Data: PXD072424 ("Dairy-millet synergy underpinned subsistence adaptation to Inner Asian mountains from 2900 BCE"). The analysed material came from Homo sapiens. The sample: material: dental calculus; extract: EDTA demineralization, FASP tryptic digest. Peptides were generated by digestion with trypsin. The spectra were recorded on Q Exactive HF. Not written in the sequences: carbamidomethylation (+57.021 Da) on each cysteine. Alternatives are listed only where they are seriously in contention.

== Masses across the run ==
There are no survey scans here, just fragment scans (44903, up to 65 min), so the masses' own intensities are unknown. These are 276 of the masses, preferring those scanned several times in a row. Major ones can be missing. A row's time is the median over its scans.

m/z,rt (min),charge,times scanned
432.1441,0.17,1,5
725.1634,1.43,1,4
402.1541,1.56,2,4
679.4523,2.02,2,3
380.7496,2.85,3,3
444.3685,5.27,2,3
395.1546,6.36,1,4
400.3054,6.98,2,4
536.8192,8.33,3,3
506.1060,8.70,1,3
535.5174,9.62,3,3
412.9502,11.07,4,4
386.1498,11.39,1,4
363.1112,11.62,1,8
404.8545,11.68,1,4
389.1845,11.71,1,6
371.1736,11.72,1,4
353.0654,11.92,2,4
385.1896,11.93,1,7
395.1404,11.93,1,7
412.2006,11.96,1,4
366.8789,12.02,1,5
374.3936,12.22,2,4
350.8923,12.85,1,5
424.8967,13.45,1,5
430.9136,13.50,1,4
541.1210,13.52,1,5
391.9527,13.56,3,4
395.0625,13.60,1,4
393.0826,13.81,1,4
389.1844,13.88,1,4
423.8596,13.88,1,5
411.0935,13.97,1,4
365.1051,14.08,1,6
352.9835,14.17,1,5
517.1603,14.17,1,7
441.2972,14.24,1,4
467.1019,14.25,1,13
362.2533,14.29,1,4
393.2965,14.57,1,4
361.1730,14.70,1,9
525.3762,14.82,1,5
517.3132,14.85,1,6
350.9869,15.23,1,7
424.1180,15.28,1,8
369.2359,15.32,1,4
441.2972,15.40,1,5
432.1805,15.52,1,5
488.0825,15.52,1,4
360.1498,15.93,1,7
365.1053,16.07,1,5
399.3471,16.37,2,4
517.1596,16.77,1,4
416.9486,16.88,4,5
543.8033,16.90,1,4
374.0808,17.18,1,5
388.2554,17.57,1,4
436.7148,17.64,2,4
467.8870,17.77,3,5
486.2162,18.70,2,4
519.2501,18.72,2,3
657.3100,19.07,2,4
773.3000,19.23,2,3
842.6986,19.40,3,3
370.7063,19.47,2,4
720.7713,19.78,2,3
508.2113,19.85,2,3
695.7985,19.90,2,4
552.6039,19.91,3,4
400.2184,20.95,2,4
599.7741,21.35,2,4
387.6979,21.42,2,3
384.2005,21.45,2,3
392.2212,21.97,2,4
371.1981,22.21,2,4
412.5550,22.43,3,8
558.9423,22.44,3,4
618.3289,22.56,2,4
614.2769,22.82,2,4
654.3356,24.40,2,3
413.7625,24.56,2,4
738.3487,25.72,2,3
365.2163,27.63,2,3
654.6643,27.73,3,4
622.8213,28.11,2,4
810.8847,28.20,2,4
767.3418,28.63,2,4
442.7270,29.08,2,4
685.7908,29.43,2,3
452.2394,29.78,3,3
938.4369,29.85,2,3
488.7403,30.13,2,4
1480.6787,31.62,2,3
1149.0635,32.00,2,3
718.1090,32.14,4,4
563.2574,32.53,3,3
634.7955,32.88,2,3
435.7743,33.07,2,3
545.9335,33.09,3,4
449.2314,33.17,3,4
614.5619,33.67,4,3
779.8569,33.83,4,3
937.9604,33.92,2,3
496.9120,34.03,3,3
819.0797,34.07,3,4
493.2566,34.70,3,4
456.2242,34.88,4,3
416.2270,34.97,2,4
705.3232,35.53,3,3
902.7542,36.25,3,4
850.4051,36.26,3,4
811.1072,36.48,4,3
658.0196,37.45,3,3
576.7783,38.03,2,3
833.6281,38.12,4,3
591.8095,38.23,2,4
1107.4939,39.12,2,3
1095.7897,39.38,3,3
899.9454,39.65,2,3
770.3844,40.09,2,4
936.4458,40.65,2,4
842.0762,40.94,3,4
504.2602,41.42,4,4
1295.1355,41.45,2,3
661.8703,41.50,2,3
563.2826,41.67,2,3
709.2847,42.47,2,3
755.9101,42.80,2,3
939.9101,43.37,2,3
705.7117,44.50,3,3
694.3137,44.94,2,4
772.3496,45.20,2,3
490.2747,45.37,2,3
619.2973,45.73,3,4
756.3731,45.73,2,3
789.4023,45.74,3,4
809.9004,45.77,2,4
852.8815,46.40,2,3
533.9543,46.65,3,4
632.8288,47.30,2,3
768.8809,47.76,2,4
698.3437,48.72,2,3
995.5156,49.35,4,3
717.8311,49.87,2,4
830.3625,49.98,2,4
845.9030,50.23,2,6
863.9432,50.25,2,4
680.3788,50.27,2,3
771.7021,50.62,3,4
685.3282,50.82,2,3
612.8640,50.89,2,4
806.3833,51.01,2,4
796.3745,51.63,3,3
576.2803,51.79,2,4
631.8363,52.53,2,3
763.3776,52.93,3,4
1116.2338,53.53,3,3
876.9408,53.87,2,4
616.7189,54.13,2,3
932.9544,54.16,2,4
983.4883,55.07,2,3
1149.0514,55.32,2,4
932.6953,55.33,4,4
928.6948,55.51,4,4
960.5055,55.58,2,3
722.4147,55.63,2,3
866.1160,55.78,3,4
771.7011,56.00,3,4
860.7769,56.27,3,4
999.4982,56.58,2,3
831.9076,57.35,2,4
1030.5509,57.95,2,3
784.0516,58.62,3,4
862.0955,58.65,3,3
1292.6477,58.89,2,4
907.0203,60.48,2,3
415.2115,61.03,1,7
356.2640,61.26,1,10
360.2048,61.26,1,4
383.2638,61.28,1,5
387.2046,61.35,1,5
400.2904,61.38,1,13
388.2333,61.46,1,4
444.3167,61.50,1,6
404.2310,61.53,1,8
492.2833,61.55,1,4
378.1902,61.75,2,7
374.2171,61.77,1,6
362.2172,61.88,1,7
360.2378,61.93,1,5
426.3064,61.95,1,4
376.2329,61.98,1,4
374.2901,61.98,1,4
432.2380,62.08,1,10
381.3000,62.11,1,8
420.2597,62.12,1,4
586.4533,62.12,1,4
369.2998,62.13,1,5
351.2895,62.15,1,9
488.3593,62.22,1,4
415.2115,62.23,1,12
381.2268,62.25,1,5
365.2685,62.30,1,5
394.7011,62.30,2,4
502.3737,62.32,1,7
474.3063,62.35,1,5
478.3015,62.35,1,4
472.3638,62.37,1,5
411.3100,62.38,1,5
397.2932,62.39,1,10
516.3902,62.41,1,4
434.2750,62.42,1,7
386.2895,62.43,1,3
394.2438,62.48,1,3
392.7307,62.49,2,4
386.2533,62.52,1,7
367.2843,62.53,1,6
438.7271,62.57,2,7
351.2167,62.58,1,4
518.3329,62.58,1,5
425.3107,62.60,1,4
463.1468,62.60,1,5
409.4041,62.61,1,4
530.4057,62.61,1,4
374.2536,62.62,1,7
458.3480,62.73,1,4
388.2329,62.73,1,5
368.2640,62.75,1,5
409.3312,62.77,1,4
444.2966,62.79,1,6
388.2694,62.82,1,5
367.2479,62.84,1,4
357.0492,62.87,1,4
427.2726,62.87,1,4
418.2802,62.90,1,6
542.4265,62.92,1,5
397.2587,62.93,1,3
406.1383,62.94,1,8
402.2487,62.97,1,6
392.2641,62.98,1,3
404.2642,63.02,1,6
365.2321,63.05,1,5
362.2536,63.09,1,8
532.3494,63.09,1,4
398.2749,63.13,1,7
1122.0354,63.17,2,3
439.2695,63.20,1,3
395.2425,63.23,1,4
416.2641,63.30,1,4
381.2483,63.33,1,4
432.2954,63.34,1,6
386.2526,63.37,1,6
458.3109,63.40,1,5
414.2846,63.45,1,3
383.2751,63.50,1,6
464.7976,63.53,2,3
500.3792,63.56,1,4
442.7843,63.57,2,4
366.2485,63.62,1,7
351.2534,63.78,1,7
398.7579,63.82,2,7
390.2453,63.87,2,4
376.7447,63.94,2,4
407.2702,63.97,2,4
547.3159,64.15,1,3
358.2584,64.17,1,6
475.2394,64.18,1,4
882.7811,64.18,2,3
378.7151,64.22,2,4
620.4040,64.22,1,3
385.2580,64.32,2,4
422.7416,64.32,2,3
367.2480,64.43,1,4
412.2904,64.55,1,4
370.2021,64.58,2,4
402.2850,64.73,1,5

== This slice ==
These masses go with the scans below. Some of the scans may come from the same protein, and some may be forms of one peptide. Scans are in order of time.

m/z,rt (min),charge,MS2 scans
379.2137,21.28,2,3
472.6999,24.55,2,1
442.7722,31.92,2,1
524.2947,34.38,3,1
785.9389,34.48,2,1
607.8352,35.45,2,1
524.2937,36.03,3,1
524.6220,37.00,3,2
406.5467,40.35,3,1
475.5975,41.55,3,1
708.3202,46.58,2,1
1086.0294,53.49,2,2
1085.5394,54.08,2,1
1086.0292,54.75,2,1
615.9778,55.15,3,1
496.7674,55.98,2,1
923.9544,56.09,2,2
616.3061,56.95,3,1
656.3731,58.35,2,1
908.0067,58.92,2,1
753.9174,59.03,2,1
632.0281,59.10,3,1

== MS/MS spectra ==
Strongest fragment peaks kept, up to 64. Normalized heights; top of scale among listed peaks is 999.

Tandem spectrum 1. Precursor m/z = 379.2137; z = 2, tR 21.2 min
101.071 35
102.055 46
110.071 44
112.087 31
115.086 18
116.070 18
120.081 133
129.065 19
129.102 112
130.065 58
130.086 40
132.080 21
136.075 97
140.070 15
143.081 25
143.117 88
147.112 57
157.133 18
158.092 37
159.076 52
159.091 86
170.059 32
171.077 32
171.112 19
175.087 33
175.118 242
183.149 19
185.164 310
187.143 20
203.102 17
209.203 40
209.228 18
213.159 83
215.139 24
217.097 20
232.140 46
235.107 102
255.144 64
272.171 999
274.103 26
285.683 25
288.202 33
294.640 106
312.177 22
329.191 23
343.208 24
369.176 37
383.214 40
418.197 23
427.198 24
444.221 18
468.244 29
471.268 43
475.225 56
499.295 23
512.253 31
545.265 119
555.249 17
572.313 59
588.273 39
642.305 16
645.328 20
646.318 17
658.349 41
Fragment matches: immonium R-NH3 at 112.087; y1-NH3 at 158.092; internal TG at 159.076; y1 at 175.118; a2 at 185.164; internal LT-CO at 187.143; b2 at 213.159; internal LT at 215.139; y2-NH3 at 255.144; y2 at 272.171; internal TGN[Deamidated] at 274.103; y4 at 444.221; b5-H2O at 468.244; y5 at 545.265; y6 at 658.349
Candidates:
* VLTGN[Deamidated]PR	high

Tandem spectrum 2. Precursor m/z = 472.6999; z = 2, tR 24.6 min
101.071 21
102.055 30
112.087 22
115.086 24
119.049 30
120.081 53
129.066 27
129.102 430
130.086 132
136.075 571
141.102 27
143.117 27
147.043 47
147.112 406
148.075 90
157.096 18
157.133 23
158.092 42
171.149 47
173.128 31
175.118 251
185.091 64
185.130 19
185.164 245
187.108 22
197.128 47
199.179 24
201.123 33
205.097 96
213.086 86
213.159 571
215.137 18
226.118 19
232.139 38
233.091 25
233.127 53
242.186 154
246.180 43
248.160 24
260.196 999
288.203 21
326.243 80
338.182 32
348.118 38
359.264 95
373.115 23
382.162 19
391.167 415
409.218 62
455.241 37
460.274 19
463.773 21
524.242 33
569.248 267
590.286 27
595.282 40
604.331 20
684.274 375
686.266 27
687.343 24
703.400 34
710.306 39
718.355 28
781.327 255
Fragment matches: immonium R-NH3 at 112.087; immonium Y at 136.075; y1-NH3 at 158.092; y1 at 175.118; a2 at 233.127; y2 at 338.182; internal PN[Deamidated]C at 373.115; y6^2 at 391.167; y3 at 409.218; y4 at 569.248; y5 at 684.274; y6 at 781.327
Candidates:
* YPN[Deamidated]CAYR	high

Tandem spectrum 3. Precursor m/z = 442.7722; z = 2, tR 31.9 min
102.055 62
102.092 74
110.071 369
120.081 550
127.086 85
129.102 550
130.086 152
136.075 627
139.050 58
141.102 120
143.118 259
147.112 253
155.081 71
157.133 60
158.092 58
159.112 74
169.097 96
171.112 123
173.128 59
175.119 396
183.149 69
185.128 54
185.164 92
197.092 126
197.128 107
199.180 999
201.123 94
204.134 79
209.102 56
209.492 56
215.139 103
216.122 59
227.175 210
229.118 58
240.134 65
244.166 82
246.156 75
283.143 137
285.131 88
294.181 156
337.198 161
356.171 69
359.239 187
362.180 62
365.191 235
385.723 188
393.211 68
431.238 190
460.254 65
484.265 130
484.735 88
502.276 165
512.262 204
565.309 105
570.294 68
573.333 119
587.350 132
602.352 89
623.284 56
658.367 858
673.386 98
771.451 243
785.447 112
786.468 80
Fragment matches: immonium H at 110.071; immonium F at 120.081; y1-H2O at 129.102; y1-NH3 at 130.086; y1 at 147.112; a2 at 199.180; b2 at 227.175; y2 at 294.181; internal AHF at 356.171; internal GVAH at 365.191; y3 at 431.238; y4-H2O at 484.265; y4 at 502.276; y6 at 658.367; y7 at 771.451
Candidates:
* LLGVAHFK	high

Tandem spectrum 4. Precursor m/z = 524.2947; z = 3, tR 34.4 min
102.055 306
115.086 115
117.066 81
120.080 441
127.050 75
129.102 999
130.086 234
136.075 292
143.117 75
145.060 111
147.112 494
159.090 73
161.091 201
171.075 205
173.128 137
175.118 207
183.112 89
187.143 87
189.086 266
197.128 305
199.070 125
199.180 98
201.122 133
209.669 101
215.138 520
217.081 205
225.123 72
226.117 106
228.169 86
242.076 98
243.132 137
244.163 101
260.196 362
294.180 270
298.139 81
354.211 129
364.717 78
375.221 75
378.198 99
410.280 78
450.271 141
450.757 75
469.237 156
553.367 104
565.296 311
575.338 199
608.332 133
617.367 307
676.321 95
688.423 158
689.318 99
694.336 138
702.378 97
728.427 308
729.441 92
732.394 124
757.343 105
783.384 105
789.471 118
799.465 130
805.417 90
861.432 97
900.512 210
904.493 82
Fragment matches: a1 at 102.055; y1-H2O at 129.102; y1-NH3 at 130.086; y1 at 147.112; a2 at 215.138; b2-H2O at 225.123; b2 at 243.132; y2 at 260.196; internal PQK at 354.211; y6^2 at 364.717; y3 at 375.221; y8^2 at 450.757; internal PQKN[Deamidated] at 469.237; y11^2 at 608.332; y6 at 728.427; y7 at 799.465; y8 at 900.512
Candidates:
* ELLDTVTAPQKN[Deamidated]LK	high

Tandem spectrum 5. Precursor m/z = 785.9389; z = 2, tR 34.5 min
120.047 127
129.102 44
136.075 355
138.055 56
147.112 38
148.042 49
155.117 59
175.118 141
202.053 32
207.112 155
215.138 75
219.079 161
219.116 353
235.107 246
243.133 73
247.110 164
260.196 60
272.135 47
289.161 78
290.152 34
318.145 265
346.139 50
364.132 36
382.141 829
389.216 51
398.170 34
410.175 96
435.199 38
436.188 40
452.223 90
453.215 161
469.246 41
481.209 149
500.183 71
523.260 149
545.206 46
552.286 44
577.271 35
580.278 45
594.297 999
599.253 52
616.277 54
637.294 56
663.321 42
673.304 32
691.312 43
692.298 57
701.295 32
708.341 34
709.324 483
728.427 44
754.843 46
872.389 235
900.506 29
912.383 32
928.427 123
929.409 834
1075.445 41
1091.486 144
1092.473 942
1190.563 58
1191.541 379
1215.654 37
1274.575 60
Same neutral mass and time as scan 4, whose b2, y2, y6 and y8 recur. So it is probably the same peptide, although on its own this scan gives no match.
Fragment matches: -
Candidates: no reliable match

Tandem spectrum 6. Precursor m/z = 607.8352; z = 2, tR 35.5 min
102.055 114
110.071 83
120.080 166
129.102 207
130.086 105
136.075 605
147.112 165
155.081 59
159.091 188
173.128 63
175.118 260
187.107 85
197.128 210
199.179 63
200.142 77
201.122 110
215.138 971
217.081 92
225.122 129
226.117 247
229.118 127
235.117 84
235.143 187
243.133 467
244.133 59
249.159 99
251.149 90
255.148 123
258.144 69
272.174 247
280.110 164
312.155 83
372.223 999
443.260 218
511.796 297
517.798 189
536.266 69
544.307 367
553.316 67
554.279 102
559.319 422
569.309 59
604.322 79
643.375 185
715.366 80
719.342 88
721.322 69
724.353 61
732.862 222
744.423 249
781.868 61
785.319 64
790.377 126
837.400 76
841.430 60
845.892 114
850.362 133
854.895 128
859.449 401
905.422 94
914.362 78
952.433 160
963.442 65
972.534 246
Relative to scan 4, the neutral mass is about 356.21 Da lighter. Shared peaks include that scan's b2 and y1. Moved by the same mass: scan 4's y6 to 372.223 (y3 here), y7 to 443.260 (y4 here), y8 to 544.307 (y5 here).
Fragment matches: a1 at 102.055; y1-H2O at 129.102; y1-NH3 at 130.086; y1 at 147.112; internal TV-CO at 173.128; internal TV at 201.122; a2 at 215.138; internal DT at 217.081; b2-H2O at 225.122; internal PQ at 226.117; internal LD at 229.118; b2 at 243.133; y2-NH3 at 258.144; y3 at 372.223; y4 at 443.260; y5 at 544.307; b5-H2O at 554.279; y6 at 643.375; y7 at 744.423; y8-H2O at 841.430; y8 at 859.449; y9 at 972.534
Candidates:
* ELLDTVTAPQK	high

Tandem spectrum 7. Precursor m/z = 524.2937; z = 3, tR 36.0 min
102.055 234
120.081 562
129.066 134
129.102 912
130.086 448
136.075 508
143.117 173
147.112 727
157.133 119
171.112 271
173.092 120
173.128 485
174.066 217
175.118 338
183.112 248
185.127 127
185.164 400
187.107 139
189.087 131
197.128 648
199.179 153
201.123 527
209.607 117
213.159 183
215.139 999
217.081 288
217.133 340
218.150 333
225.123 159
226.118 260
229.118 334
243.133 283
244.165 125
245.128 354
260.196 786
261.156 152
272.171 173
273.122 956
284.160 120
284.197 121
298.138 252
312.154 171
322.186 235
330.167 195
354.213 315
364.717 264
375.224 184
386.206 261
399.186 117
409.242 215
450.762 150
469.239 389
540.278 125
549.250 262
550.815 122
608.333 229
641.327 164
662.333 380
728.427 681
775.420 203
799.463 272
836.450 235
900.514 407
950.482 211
Same precursor as scan 4, but 2 min later. Shared peaks include that scan's y2, y3, y6, y6^2, y7, y8, y8^2 and y11^2.
Fragment matches: a1 at 102.055; y1-H2O at 129.102; y1-NH3 at 130.086; y1 at 147.112; a2 at 215.139; b2-H2O at 225.123; b2 at 243.133; y2 at 260.196; internal LDT-H2O at 312.154; internal LDT at 330.167; internal PQK at 354.213; y6^2 at 364.717; y3 at 375.224; y8^2 at 450.762; internal PQKN[Deamidated] at 469.239; y10^2 at 550.815; y11^2 at 608.333; y6 at 728.427; y7 at 799.463; y8 at 900.514
Candidates:
* ELLDTVTAPQKN[Deamidated]LK	fairly high

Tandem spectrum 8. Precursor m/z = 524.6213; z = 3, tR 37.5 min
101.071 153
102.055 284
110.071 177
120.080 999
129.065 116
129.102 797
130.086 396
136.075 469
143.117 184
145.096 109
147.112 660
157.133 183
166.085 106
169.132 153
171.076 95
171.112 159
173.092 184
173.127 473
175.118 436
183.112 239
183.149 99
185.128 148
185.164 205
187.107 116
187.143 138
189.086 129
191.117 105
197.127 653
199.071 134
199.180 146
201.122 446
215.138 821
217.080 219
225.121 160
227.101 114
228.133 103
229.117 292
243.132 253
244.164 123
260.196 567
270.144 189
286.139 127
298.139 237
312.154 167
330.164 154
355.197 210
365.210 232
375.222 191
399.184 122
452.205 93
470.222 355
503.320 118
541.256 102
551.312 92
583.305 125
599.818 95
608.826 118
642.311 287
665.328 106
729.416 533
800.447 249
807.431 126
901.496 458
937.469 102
Against scan 4, this peptide measures about 0.98 Da heavier. The peaks in common include scan 4's b2, y1, y2 and y3. Moved by the same mass, divided by the ion's charge: that scan's y6 to 729.416, y6^2 to 365.210, y7 to 800.447, y8 to 901.496, y11^2 to 608.826.
Fragment matches: a1 at 102.055; y1-H2O at 129.102; y1-NH3 at 130.086; y1 at 147.112; a2 at 215.138; b2-H2O at 225.121; b2 at 243.132; y2 at 260.196; internal TAP at 270.144; internal APQ[Deamidated] at 298.139; internal LDT-H2O at 312.154; internal LDT at 330.164; internal PQ[Deamidated]K at 355.197; y6^2 at 365.210; y3 at 375.222; internal TAPQ[Deamidated] at 399.184; internal PQ[Deamidated]KN[Deamidated] at 470.222; y4 at 503.320; y10^2 at 551.312; internal PQ[Deamidated]KN[Deamidated]L at 583.305; y11-H2O^2 at 599.818; y11^2 at 608.826; y6 at 729.416; y7 at 800.447; y8 at 901.496
Candidates:
* ELLDTVTAPQ[Deamidated]KN[Deamidated]LK	fairly high

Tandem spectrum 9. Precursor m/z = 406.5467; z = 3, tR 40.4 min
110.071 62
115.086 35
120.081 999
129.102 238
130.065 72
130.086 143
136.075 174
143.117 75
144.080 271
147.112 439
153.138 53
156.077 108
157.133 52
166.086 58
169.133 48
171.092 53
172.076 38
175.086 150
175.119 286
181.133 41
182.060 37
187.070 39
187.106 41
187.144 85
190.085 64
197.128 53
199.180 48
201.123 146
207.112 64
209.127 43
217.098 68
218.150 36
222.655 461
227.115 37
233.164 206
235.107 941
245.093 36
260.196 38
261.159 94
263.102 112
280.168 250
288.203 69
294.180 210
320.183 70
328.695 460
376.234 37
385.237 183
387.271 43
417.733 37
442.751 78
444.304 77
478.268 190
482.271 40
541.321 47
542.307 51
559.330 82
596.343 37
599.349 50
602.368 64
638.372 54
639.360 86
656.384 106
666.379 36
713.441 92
Fragment matches: immonium F at 120.081; y1 at 175.119; internal AD at 187.070; y3^2 at 222.655; a2 at 235.107; b2-H2O at 245.093; b2 at 263.102; y4^2 at 280.168; y5-NH3^2 at 320.183; y5^2 at 328.695; y6^2 at 385.237; y7^2 at 442.751; y3 at 444.304; y8^2 at 478.268; internal PN[Deamidated]LR at 482.271; y4-H2O at 541.321; y4-NH3 at 542.307; y4 at 559.330; y5-NH3 at 639.360; y5 at 656.384
Candidates:
* DFADIPN[Deamidated]LRR	high

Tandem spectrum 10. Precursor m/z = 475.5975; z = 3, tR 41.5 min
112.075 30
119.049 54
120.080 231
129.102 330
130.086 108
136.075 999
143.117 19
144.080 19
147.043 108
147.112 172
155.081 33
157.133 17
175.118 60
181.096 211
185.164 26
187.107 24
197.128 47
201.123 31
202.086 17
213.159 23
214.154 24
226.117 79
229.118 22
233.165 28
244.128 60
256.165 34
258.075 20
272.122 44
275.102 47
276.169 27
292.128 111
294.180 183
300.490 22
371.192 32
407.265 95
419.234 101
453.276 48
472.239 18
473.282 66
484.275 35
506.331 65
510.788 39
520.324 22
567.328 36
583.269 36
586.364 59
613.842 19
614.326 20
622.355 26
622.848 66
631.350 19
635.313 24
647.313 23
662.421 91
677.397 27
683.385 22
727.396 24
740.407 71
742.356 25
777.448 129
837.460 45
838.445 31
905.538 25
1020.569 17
Fragment matches: immonium F at 120.080; y1-H2O at 129.102; y1-NH3 at 130.086; immonium Y at 136.075; y1 at 147.112; internal VL-CO at 185.164; internal LD-CO at 201.123; internal VL at 213.159; internal LD at 229.118; internal DK at 244.128; internal GVV at 256.165; internal DGV at 272.122; b2-NH3 at 275.102; y2-H2O at 276.169; b2 at 292.128; y2 at 294.180; internal DGVV at 371.192; y3 at 407.265; y8^2 at 453.276; internal LDKD at 472.239; y4 at 506.331; y9^2 at 510.788; y10^2 at 567.328; y11-H2O^2 at 622.355; y11-NH3^2 at 622.848; y6 at 662.421; y7 at 777.448; y8 at 905.538; y9 at 1020.569
Candidates:
* YQLDKDGVVLFK	high

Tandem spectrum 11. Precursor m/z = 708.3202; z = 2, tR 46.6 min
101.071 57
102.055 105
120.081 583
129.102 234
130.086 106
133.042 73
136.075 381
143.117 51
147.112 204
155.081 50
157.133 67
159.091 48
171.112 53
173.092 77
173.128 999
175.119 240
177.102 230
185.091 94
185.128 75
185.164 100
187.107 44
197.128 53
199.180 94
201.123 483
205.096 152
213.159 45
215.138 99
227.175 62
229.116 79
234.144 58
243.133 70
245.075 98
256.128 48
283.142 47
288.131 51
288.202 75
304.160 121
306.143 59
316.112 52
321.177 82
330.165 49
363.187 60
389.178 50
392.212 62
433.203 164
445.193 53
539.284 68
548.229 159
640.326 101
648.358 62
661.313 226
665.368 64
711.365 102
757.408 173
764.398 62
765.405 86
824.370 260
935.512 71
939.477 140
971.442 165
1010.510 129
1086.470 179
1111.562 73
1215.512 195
Fragment matches: immonium E at 102.055; immonium F at 120.081; immonium Y at 136.075; a2 at 173.128; y1 at 175.119; b2 at 201.123; internal LE-CO at 215.138; internal LD at 229.116; internal LE at 243.133; internal ED at 245.075; y2 at 304.160; b3 at 330.165; y3 at 433.203; b4 at 445.193; y4 at 548.229; y5 at 661.313; y6 at 824.370; y7 at 971.442; y8 at 1086.470; y9 at 1215.512
Candidates:
* SLEDFYLDEER	high

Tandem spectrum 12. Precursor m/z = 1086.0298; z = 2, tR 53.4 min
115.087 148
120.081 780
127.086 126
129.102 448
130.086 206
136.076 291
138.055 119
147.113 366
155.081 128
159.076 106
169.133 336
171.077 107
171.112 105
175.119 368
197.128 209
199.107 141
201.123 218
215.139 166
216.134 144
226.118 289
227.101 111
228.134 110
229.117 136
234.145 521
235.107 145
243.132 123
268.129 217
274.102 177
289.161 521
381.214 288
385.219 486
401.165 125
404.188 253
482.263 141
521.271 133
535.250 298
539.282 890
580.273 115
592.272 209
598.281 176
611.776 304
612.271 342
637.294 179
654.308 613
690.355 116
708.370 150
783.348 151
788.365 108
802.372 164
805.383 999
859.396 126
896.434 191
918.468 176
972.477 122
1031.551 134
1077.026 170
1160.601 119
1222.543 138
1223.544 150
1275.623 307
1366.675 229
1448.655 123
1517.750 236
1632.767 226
Fragment matches: immonium F at 120.081; y1-H2O at 129.102; y1-NH3 at 130.086; y1 at 147.113; internal TG at 159.076; internal LD-CO at 201.123; internal IE-CO at 215.139; y2-H2O at 216.134; internal LD at 229.117; y2 at 234.145; internal FS at 235.107; internal IE at 243.132; internal TGN[Deamidated] at 274.102; y3 at 381.214; b3 at 385.219; y4 at 482.263; y5-H2O at 521.271; y5 at 539.282; y6 at 654.308; b6 at 690.355; y7 at 783.348; b7-NH3 at 788.365; b7 at 805.383; y8 at 896.434; b8 at 918.468; b9 at 1031.551; prec-H2O^2 at 1077.026; b10 at 1160.601; b11 at 1275.623; y12 at 1366.675; b13 at 1517.750; b14 at 1632.767
Candidates:
* RLDFTGN[Deamidated]LIEDIEDGTFSK	high

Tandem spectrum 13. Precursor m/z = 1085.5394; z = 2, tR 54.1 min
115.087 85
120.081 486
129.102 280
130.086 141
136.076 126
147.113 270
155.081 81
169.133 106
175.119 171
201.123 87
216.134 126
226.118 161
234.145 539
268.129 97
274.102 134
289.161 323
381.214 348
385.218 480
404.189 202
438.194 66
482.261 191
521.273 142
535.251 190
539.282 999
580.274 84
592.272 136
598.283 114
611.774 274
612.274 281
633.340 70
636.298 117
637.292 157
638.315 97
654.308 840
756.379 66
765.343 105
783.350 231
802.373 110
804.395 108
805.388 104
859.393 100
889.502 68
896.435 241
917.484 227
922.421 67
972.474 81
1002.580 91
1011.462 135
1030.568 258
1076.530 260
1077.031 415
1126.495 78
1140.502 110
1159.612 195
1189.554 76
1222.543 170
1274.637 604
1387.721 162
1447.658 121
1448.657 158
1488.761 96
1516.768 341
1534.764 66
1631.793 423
Relative to scan 12, this peptide measures about 0.98 Da lighter. The peaks in common include that scan's y1, y2, y3, y4, y5, y6, y7 and y8. Shifted by that mass: that scan's b7 to 804.395, b8 to 917.484, b9 to 1030.568, b10 to 1159.612, b11 to 1274.637.
Fragment matches: immonium F at 120.081; y1-H2O at 129.102; y1-NH3 at 130.086; y1 at 147.113; y2-H2O at 216.134; y2 at 234.145; internal DGT at 274.102; y3 at 381.214; b3 at 385.218; y4 at 482.261; y5-H2O at 521.273; y5 at 539.282; b5 at 633.340; y6-H2O at 636.298; y6 at 654.308; y7-H2O at 765.343; y7 at 783.350; b7 at 804.395; y8 at 896.435; b8 at 917.484; y9 at 1011.462; b9 at 1030.568; prec-H2O^2 at 1076.530; prec-NH3^2 at 1077.031; y10 at 1140.502; b10 at 1159.612; b11 at 1274.637; b12 at 1387.721; a13 at 1488.761; b13 at 1516.768; b14 at 1631.793
Candidates:
* RLDFTGNLIEDIEDGTFSK	high

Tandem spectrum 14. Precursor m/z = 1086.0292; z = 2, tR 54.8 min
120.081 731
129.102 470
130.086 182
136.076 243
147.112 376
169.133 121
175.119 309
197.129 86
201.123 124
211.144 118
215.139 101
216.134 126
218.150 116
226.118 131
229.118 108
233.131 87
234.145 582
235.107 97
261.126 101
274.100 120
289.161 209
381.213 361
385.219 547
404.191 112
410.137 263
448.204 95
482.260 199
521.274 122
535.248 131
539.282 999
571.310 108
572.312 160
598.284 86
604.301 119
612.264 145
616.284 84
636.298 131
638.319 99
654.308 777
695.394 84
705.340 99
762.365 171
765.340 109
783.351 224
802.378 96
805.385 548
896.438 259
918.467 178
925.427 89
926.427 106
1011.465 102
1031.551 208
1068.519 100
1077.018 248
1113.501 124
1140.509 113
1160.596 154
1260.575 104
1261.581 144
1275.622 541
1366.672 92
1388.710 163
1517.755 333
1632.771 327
The same precursor as scan 12. The peaks in common include that scan's y2, y3, y4, y5, y6, y7, y8 and y12.
Fragment matches: immonium F at 120.081; y1-H2O at 129.102; y1-NH3 at 130.086; y1 at 147.112; internal LD-CO at 201.123; y2-H2O at 216.134; internal LD at 229.118; y2 at 234.145; internal FS at 235.107; y3 at 381.213; b3 at 385.219; y4 at 482.260; y5-H2O at 521.274; y5 at 539.282; y6-H2O at 636.298; b11^2 at 638.319; y6 at 654.308; y7-H2O at 765.340; y7 at 783.351; b7 at 805.385; y8 at 896.438; b8 at 918.467; y9 at 1011.465; b9 at 1031.551; prec-H2O^2 at 1077.018; y10 at 1140.509; b10 at 1160.596; b11 at 1275.622; y12 at 1366.672; b12 at 1388.710; b13 at 1517.755; b14 at 1632.771
Candidates:
* RLDFTGN[Deamidated]LIEDIEDGTFSK	fairly high

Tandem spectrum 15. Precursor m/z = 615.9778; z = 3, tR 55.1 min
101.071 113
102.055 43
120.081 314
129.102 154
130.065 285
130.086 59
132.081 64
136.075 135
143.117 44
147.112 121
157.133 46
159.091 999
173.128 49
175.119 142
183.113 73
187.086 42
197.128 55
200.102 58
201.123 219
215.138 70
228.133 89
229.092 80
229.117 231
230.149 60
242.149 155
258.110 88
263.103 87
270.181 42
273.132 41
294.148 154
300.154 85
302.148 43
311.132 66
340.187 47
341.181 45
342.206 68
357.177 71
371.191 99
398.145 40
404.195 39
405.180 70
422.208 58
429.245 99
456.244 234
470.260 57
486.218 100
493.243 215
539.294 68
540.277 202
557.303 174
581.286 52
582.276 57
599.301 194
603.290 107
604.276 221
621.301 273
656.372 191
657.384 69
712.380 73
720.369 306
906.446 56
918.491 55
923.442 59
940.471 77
Fragment matches: immonium Q at 101.071; immonium E at 102.055; y1-H2O at 129.102; y1-NH3 at 130.086; y1 at 147.112; immonium W at 159.091; internal QA at 200.102; a2 at 201.123; internal IN at 228.133; internal NN at 229.092; b2 at 229.117; y2-CH4SO at 230.149; internal LQ at 242.149; internal QE at 258.110; y2 at 294.148; internal DLQ at 357.177; internal LQE at 371.191; y3-H2O at 404.195; y3-NH3 at 405.180; y3 at 422.208; y4-CH4SO at 429.245; b4 at 470.260; internal DLQE at 486.218; y4 at 493.243; y5-CH4SO at 557.303; b5-H2O at 581.286; b5-NH3 at 582.276; b5 at 599.301; y5-NH3 at 604.276; y5 at 621.301; y6-CH4SO at 656.372; b6 at 712.380; y6 at 720.369; y7 at 906.446; b8-NH3 at 923.442; b8 at 940.471
Candidates:
* LDLQEINNWVQAQM[Oxidation]K	high

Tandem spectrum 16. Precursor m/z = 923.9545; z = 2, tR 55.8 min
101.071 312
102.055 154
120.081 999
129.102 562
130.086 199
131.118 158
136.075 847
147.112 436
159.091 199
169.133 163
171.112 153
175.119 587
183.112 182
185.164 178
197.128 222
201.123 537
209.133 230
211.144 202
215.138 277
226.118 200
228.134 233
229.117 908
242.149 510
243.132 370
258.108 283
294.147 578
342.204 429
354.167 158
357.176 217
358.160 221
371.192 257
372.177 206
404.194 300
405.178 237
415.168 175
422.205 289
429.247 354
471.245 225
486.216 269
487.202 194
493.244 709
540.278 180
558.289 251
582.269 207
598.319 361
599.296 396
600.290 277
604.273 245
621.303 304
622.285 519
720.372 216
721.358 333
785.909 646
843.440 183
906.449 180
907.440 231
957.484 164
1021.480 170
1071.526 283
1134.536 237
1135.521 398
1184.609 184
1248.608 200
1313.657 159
Compared with scan 15, the neutral mass is about 0.98 Da heavier. Recurring here: scan 15's b5, y1, y2, y3, y4, y5, y6 and y7.
Fragment matches: immonium Q at 101.071; immonium E at 102.055; y1-H2O at 129.102; y1-NH3 at 130.086; y1 at 147.112; immonium W at 159.091; a2 at 201.123; b2 at 229.117; y2 at 294.147; b3 at 342.204; internal DLQ at 357.176; internal LQE at 371.192; y3-H2O at 404.194; y3-NH3 at 405.178; y3 at 422.205; y4-CH4SO at 429.247; internal DLQE at 486.216; y4 at 493.244; b5-NH3 at 582.269; b5 at 599.296; y5-NH3 at 604.273; y5 at 621.303; y6 at 720.372; y7 at 906.449; y8-CH4SO at 957.484; y8 at 1021.480; y9-CH4SO at 1071.526; y9 at 1135.521; y10-CH4SO at 1184.609; y10 at 1248.608
Candidates:
* LDLQEINN[Deamidated]WVQAQM[Oxidation]K	medium
* LDLQEINNWVQ[Deamidated]AQM[Oxidation]K	very low
The peaks do not settle the modification site.

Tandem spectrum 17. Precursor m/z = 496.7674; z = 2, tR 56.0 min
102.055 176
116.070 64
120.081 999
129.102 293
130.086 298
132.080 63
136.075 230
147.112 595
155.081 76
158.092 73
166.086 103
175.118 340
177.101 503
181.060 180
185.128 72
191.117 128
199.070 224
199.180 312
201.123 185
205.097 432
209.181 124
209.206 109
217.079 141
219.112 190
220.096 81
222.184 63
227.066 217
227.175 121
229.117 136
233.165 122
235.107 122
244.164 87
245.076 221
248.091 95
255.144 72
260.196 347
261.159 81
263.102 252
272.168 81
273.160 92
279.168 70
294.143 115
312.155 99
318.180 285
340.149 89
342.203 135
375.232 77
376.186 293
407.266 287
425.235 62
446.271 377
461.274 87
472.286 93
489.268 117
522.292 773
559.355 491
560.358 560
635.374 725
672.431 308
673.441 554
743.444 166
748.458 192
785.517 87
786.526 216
Fragment matches: a1 at 102.055; immonium F at 120.081; y1-H2O at 129.102; y1-NH3 at 130.086; y1 at 147.112; a2 at 217.079; b2-H2O at 227.066; b2 at 245.076; y2 at 260.196; b3-H2O at 340.149; internal N[Deamidated]LL at 342.203; internal LDF at 376.186; y3 at 407.266; internal LLDF at 489.268; y4 at 522.292; y5 at 635.374; y6 at 748.458
Candidates:
* EN[Deamidated]LLDFIK	high

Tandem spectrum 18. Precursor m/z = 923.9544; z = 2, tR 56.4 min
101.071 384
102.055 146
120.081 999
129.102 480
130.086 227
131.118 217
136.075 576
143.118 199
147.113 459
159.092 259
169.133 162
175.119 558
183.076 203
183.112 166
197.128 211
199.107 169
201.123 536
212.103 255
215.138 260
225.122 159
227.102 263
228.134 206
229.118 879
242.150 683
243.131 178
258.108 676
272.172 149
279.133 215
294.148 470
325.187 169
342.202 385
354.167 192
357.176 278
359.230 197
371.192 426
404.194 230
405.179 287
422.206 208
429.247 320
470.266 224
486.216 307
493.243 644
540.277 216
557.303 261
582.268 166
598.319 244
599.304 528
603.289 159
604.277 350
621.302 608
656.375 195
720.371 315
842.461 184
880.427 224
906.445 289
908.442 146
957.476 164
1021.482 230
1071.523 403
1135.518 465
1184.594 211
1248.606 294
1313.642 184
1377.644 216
Compared with scan 15, the neutral mass is about 0.98 Da heavier. The peaks in common include that scan's b5, y1, y2, y3, y4, y5, y6 and y7.
Fragment matches: immonium Q at 101.071; immonium E at 102.055; y1-H2O at 129.102; y1-NH3 at 130.086; y1 at 147.113; immonium W at 159.092; a2 at 201.123; b2 at 229.118; y2 at 294.148; b3 at 342.202; internal DLQ at 357.176; internal LQE at 371.192; y3-H2O at 404.194; y3-NH3 at 405.179; y3 at 422.206; y4-CH4SO at 429.247; internal DLQE at 486.216; y4 at 493.243; y5-CH4SO at 557.303; b5 at 599.304; y5-NH3 at 604.277; y5 at 621.302; y6-CH4SO at 656.375; y6 at 720.371; y7 at 906.445; y8-CH4SO at 957.476; y8 at 1021.482; y9-CH4SO at 1071.523; y9 at 1135.518; y10 at 1248.606; y11-CH4SO at 1313.642; y11 at 1377.644
Candidates:
* LDLQEINN[Deamidated]WVQAQM[Oxidation]K	fairly high

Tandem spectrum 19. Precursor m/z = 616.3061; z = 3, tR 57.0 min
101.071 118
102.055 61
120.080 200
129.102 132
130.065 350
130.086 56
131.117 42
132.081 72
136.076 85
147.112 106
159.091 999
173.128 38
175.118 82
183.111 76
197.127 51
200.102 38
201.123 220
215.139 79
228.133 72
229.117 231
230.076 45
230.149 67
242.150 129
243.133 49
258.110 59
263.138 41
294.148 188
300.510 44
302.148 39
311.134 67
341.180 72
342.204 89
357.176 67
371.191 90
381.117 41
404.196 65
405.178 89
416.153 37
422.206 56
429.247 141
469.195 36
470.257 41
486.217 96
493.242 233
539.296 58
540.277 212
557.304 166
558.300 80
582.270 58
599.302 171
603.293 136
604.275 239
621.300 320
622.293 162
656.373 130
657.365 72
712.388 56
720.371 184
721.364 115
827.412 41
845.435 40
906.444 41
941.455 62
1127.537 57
The same neutral mass as scan 18, in a different charge state. A modification may sit on another residue here, which would move the fragments between the two sites. The peaks in common include that scan's b5, y1, y2, y3, y4, y5, y6 and y7.
Fragment matches: immonium Q at 101.071; immonium E at 102.055; y1-H2O at 129.102; y1-NH3 at 130.086; y1 at 147.112; immonium W at 159.091; internal QA at 200.102; a2 at 201.123; internal EI-CO at 215.139; internal VQ at 228.133; b2 at 229.117; internal N[Deamidated]N at 230.076; y2-CH4SO at 230.149; internal LQ at 242.150; internal EI at 243.133; internal QE at 258.110; y2 at 294.148; b3 at 342.204; internal DLQ at 357.176; internal LQE at 371.191; y3-H2O at 404.196; y3-NH3 at 405.178; internal N[Deamidated]NW at 416.153; y3 at 422.206; y4-CH4SO at 429.247; b4 at 470.257; internal DLQE at 486.217; y4 at 493.242; y5-CH4SO at 557.304; b5-NH3 at 582.270; b5 at 599.302; y5-NH3 at 604.275; y5 at 621.300; y6-CH4SO at 656.373; b6 at 712.388; y6 at 720.371; b7 at 827.412; y7 at 906.444; b8 at 941.455; b9 at 1127.537
Candidates:
* LDLQEIN[Deamidated]NWVQAQM[Oxidation]K	fairly high
* LDLQEINN[Deamidated]WVQAQM[Oxidation]K	very low
The peaks do not settle the modification site.

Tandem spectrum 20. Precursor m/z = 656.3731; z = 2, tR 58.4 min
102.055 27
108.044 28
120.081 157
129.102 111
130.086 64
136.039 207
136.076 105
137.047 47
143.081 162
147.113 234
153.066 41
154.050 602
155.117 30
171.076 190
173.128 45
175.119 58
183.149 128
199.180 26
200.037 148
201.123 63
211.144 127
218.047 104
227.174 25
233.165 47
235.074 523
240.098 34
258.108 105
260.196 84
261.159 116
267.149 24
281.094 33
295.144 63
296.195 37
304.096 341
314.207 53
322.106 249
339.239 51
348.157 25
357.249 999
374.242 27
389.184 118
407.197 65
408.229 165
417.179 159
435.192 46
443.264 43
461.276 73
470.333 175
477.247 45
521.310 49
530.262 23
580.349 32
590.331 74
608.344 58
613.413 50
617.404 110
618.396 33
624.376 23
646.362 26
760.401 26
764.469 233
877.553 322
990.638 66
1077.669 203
Fragment matches: immonium F at 120.081; y1-H2O at 129.102; y1-NH3 at 130.086; y1 at 147.113; b2-CH4SO at 171.076; internal SI-CO at 173.128; internal LP-CO at 183.149; internal II-CO at 199.180; internal SI at 201.123; internal LP at 211.144; internal II at 227.174; internal IF-CO at 233.165; b2 at 235.074; b3-CH4SO at 258.108; y2 at 260.196; internal IF at 261.159; internal FF-CO at 267.149; internal FF at 295.144; internal SII-H2O at 296.195; b3-H2O at 304.096; internal SII at 314.207; b3 at 322.106; y3-H2O at 339.239; internal M[Oxidation]SI at 348.157; y3 at 357.249; internal IIF at 374.242; a4 at 407.197; internal IFF at 408.229; b4-H2O at 417.179; b4 at 435.192; internal SIIF at 461.276; y4 at 470.333; internal IIFF at 521.310; b5-H2O at 530.262; y5 at 617.404; prec-CH4SO^2 at 624.376; y6 at 764.469; y7 at 877.553; y8 at 990.638; y9 at 1077.669
Candidates:
* SM[Oxidation]SIIFFLPLK	high

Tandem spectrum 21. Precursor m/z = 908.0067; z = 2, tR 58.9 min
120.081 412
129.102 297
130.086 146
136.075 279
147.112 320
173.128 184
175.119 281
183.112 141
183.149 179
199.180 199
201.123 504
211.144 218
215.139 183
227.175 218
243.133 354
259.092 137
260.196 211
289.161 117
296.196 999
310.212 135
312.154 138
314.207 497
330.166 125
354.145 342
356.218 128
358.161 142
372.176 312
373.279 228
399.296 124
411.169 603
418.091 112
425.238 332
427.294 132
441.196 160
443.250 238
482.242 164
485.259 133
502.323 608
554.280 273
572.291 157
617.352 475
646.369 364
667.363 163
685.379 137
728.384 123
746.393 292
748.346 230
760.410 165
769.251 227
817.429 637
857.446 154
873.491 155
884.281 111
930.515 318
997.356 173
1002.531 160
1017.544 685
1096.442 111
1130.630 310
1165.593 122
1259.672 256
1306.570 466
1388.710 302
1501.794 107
Fragment matches: y1-H2O at 129.102; y1-NH3 at 130.086; y1 at 147.112; a2 at 173.128; b2-H2O at 183.112; internal LL-CO at 199.180; b2 at 201.123; internal LE-CO at 215.139; internal LL at 227.175; internal LE at 243.133; internal EE at 259.092; y2 at 260.196; b3-H2O at 296.196; internal ELS-H2O at 312.154; b3 at 314.207; internal ELS at 330.166; internal LLE at 356.218; internal N[Deamidated]Q[Deamidated]L at 358.161; internal LEE at 372.176; y3 at 373.279; a4 at 399.296; b4 at 427.294; internal SLLE at 443.250; internal LLEE at 485.259; y4 at 502.323; y5 at 617.352; b6-H2O at 667.363; b6 at 685.379; y6-H2O at 728.384; y6 at 746.393; y7 at 817.429; y8 at 930.515; y9 at 1017.544; y10 at 1130.630; y11 at 1259.672; y12 at 1388.710; y13 at 1501.794
Candidates:
* LSLLEELSLAEN[Deamidated]Q[Deamidated]LLK	high

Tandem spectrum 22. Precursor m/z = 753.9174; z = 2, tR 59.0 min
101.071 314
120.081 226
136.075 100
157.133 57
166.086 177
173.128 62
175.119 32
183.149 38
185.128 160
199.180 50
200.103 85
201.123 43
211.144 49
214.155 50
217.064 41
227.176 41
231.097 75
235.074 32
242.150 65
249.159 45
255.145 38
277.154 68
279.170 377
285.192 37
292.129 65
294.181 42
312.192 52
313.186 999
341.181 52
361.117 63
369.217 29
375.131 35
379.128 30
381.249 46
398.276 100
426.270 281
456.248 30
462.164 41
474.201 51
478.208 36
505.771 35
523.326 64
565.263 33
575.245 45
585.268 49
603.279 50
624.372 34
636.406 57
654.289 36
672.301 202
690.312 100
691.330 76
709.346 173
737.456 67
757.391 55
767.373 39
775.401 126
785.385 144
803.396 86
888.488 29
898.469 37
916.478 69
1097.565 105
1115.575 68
Fragment matches: immonium Q at 101.071; immonium F at 120.081; a2 at 157.133; y1 at 166.086; internal SI-CO at 173.128; internal LP-CO at 183.149; b2 at 185.128; internal II-CO at 199.180; internal AQ at 200.103; internal SI at 201.123; internal LP at 211.144; internal QL-CO at 214.155; internal SM[Oxidation]-H2O at 217.064; internal II at 227.176; internal SM[Oxidation] at 235.074; internal QL at 242.150; y2 at 279.170; a3 at 285.192; internal PLT-H2O at 294.181; internal PLT at 312.192; b3 at 313.186; internal GSM[Oxidation]S at 379.128; a4 at 398.276; b4 at 426.270; b5 at 523.326; internal PLTGSM[Oxidation] at 603.279; b6 at 636.406; b7 at 737.456; b11-H2O at 1097.565; b11 at 1115.575
Candidates:
* IAQLPLTGSM[Oxidation]SIIF	high

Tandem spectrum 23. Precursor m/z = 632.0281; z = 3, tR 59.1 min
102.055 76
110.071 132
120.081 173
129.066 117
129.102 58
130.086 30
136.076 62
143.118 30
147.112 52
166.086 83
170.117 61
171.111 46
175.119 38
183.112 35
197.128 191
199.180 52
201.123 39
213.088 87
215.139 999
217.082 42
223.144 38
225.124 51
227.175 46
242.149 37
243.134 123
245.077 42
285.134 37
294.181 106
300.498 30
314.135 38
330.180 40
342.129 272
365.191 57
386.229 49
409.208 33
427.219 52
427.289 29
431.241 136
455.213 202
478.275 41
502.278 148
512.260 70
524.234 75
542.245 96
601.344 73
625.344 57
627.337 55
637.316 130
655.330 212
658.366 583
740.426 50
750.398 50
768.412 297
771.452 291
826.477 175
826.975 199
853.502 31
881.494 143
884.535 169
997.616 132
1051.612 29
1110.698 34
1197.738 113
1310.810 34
Compared with scan 3, this peptide measures about 1009.53 Da heavier. The peaks in common include scan 3's y1, y2, y3, y4, y6 and y7.
Fragment matches: a1 at 102.055; immonium H at 110.071; immonium F at 120.081; y1-H2O at 129.102; y1-NH3 at 130.086; internal LG-CO at 143.118; y1 at 147.112; internal LG at 171.111; internal IS-H2O at 183.112; internal IL-CO at 199.180; internal IS at 201.123; internal PD at 213.088; a2 at 215.139; internal DE-CO at 217.082; b2-H2O at 225.124; internal IL at 227.175; b2 at 243.134; internal DE at 245.077; internal HF at 285.134; y2 at 294.181; internal PDE at 342.129; internal GVAH at 365.191; y7^2 at 386.229; a4 at 427.219; internal ISIL at 427.289; y3 at 431.241; b4 at 455.213; y4 at 502.278; internal PDEIS at 542.245; y5 at 601.344; internal PDEISI at 655.330; y6 at 658.366; y7 at 771.452; y15^2 at 826.477; y15^2+i at 826.975; y8 at 884.535; y9 at 997.616; y10 at 1110.698; y11 at 1197.738; y12 at 1310.810
Candidates:
* EIPDEISILLLGVAHFK	high

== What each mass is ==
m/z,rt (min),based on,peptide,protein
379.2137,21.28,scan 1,VLTGN[Deamidated]PR,SERPINF1
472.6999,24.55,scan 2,YPN[Deamidated]CAYR,RNASE1
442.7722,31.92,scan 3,LLGVAHFK,SERPINF1
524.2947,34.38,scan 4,ELLDTVTAPQKN[Deamidated]LK,SERPINF1
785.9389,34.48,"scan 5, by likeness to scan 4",ELLDTVTAPQKN[Deamidated]LK,SERPINF1
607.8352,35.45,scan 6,ELLDTVTAPQK,SERPINF1
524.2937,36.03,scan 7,ELLDTVTAPQKN[Deamidated]LK,SERPINF1
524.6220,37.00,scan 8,ELLDTVTAPQ[Deamidated]KN[Deamidated]LK,SERPINF1
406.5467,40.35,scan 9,DFADIPN[Deamidated]LRR,OGN
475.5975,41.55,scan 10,YQLDKDGVVLFK,P4HB
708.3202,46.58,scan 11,SLEDFYLDEER,SERPINF1
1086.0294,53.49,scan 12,RLDFTGN[Deamidated]LIEDIEDGTFSK,OGN
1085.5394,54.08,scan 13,RLDFTGNLIEDIEDGTFSK,OGN
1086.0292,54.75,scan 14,RLDFTGN[Deamidated]LIEDIEDGTFSK,OGN
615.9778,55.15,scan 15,LDLQEINNWVQAQM[Oxidation]K,SERPINF1
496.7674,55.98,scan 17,EN[Deamidated]LLDFIK,P4HB
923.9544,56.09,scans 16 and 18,LDLQEINN[Deamidated]WVQAQM[Oxidation]K,SERPINF1
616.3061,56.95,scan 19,LDLQEIN[Deamidated]NWVQAQM[Oxidation]K (site uncertain),SERPINF1
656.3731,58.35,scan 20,SM[Oxidation]SIIFFLPLK,SERPINF1
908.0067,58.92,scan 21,LSLLEELSLAEN[Deamidated]Q[Deamidated]LLK,OGN
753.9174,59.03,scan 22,IAQLPLTGSM[Oxidation]SIIF,SERPINF1
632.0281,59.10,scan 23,EIPDEISILLLGVAHFK,SERPINF1

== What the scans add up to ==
- Scans 1, 3, 4, 6, 7, 8, 11, 15, 16, 18, 19, 20, 22 and 23: 9 peptides of Pigment epithelium-derived factor (SERPINF1, P36955). These scans cover residues 124-137, 168-189, 198-214, 227-237 and 263-281 of its 418 residues.
- Scans 9, 12, 13, 14 and 21: 3 peptides of Mimecan (OGN, P20774). These scans cover residues 138-181 of its 298 residues.
- Scans 10 and 17: 2 peptides of Protein disulfide-isomerase (P4HB, P07237). These scans cover residues 196-207 and 223-230 of its 508 residues.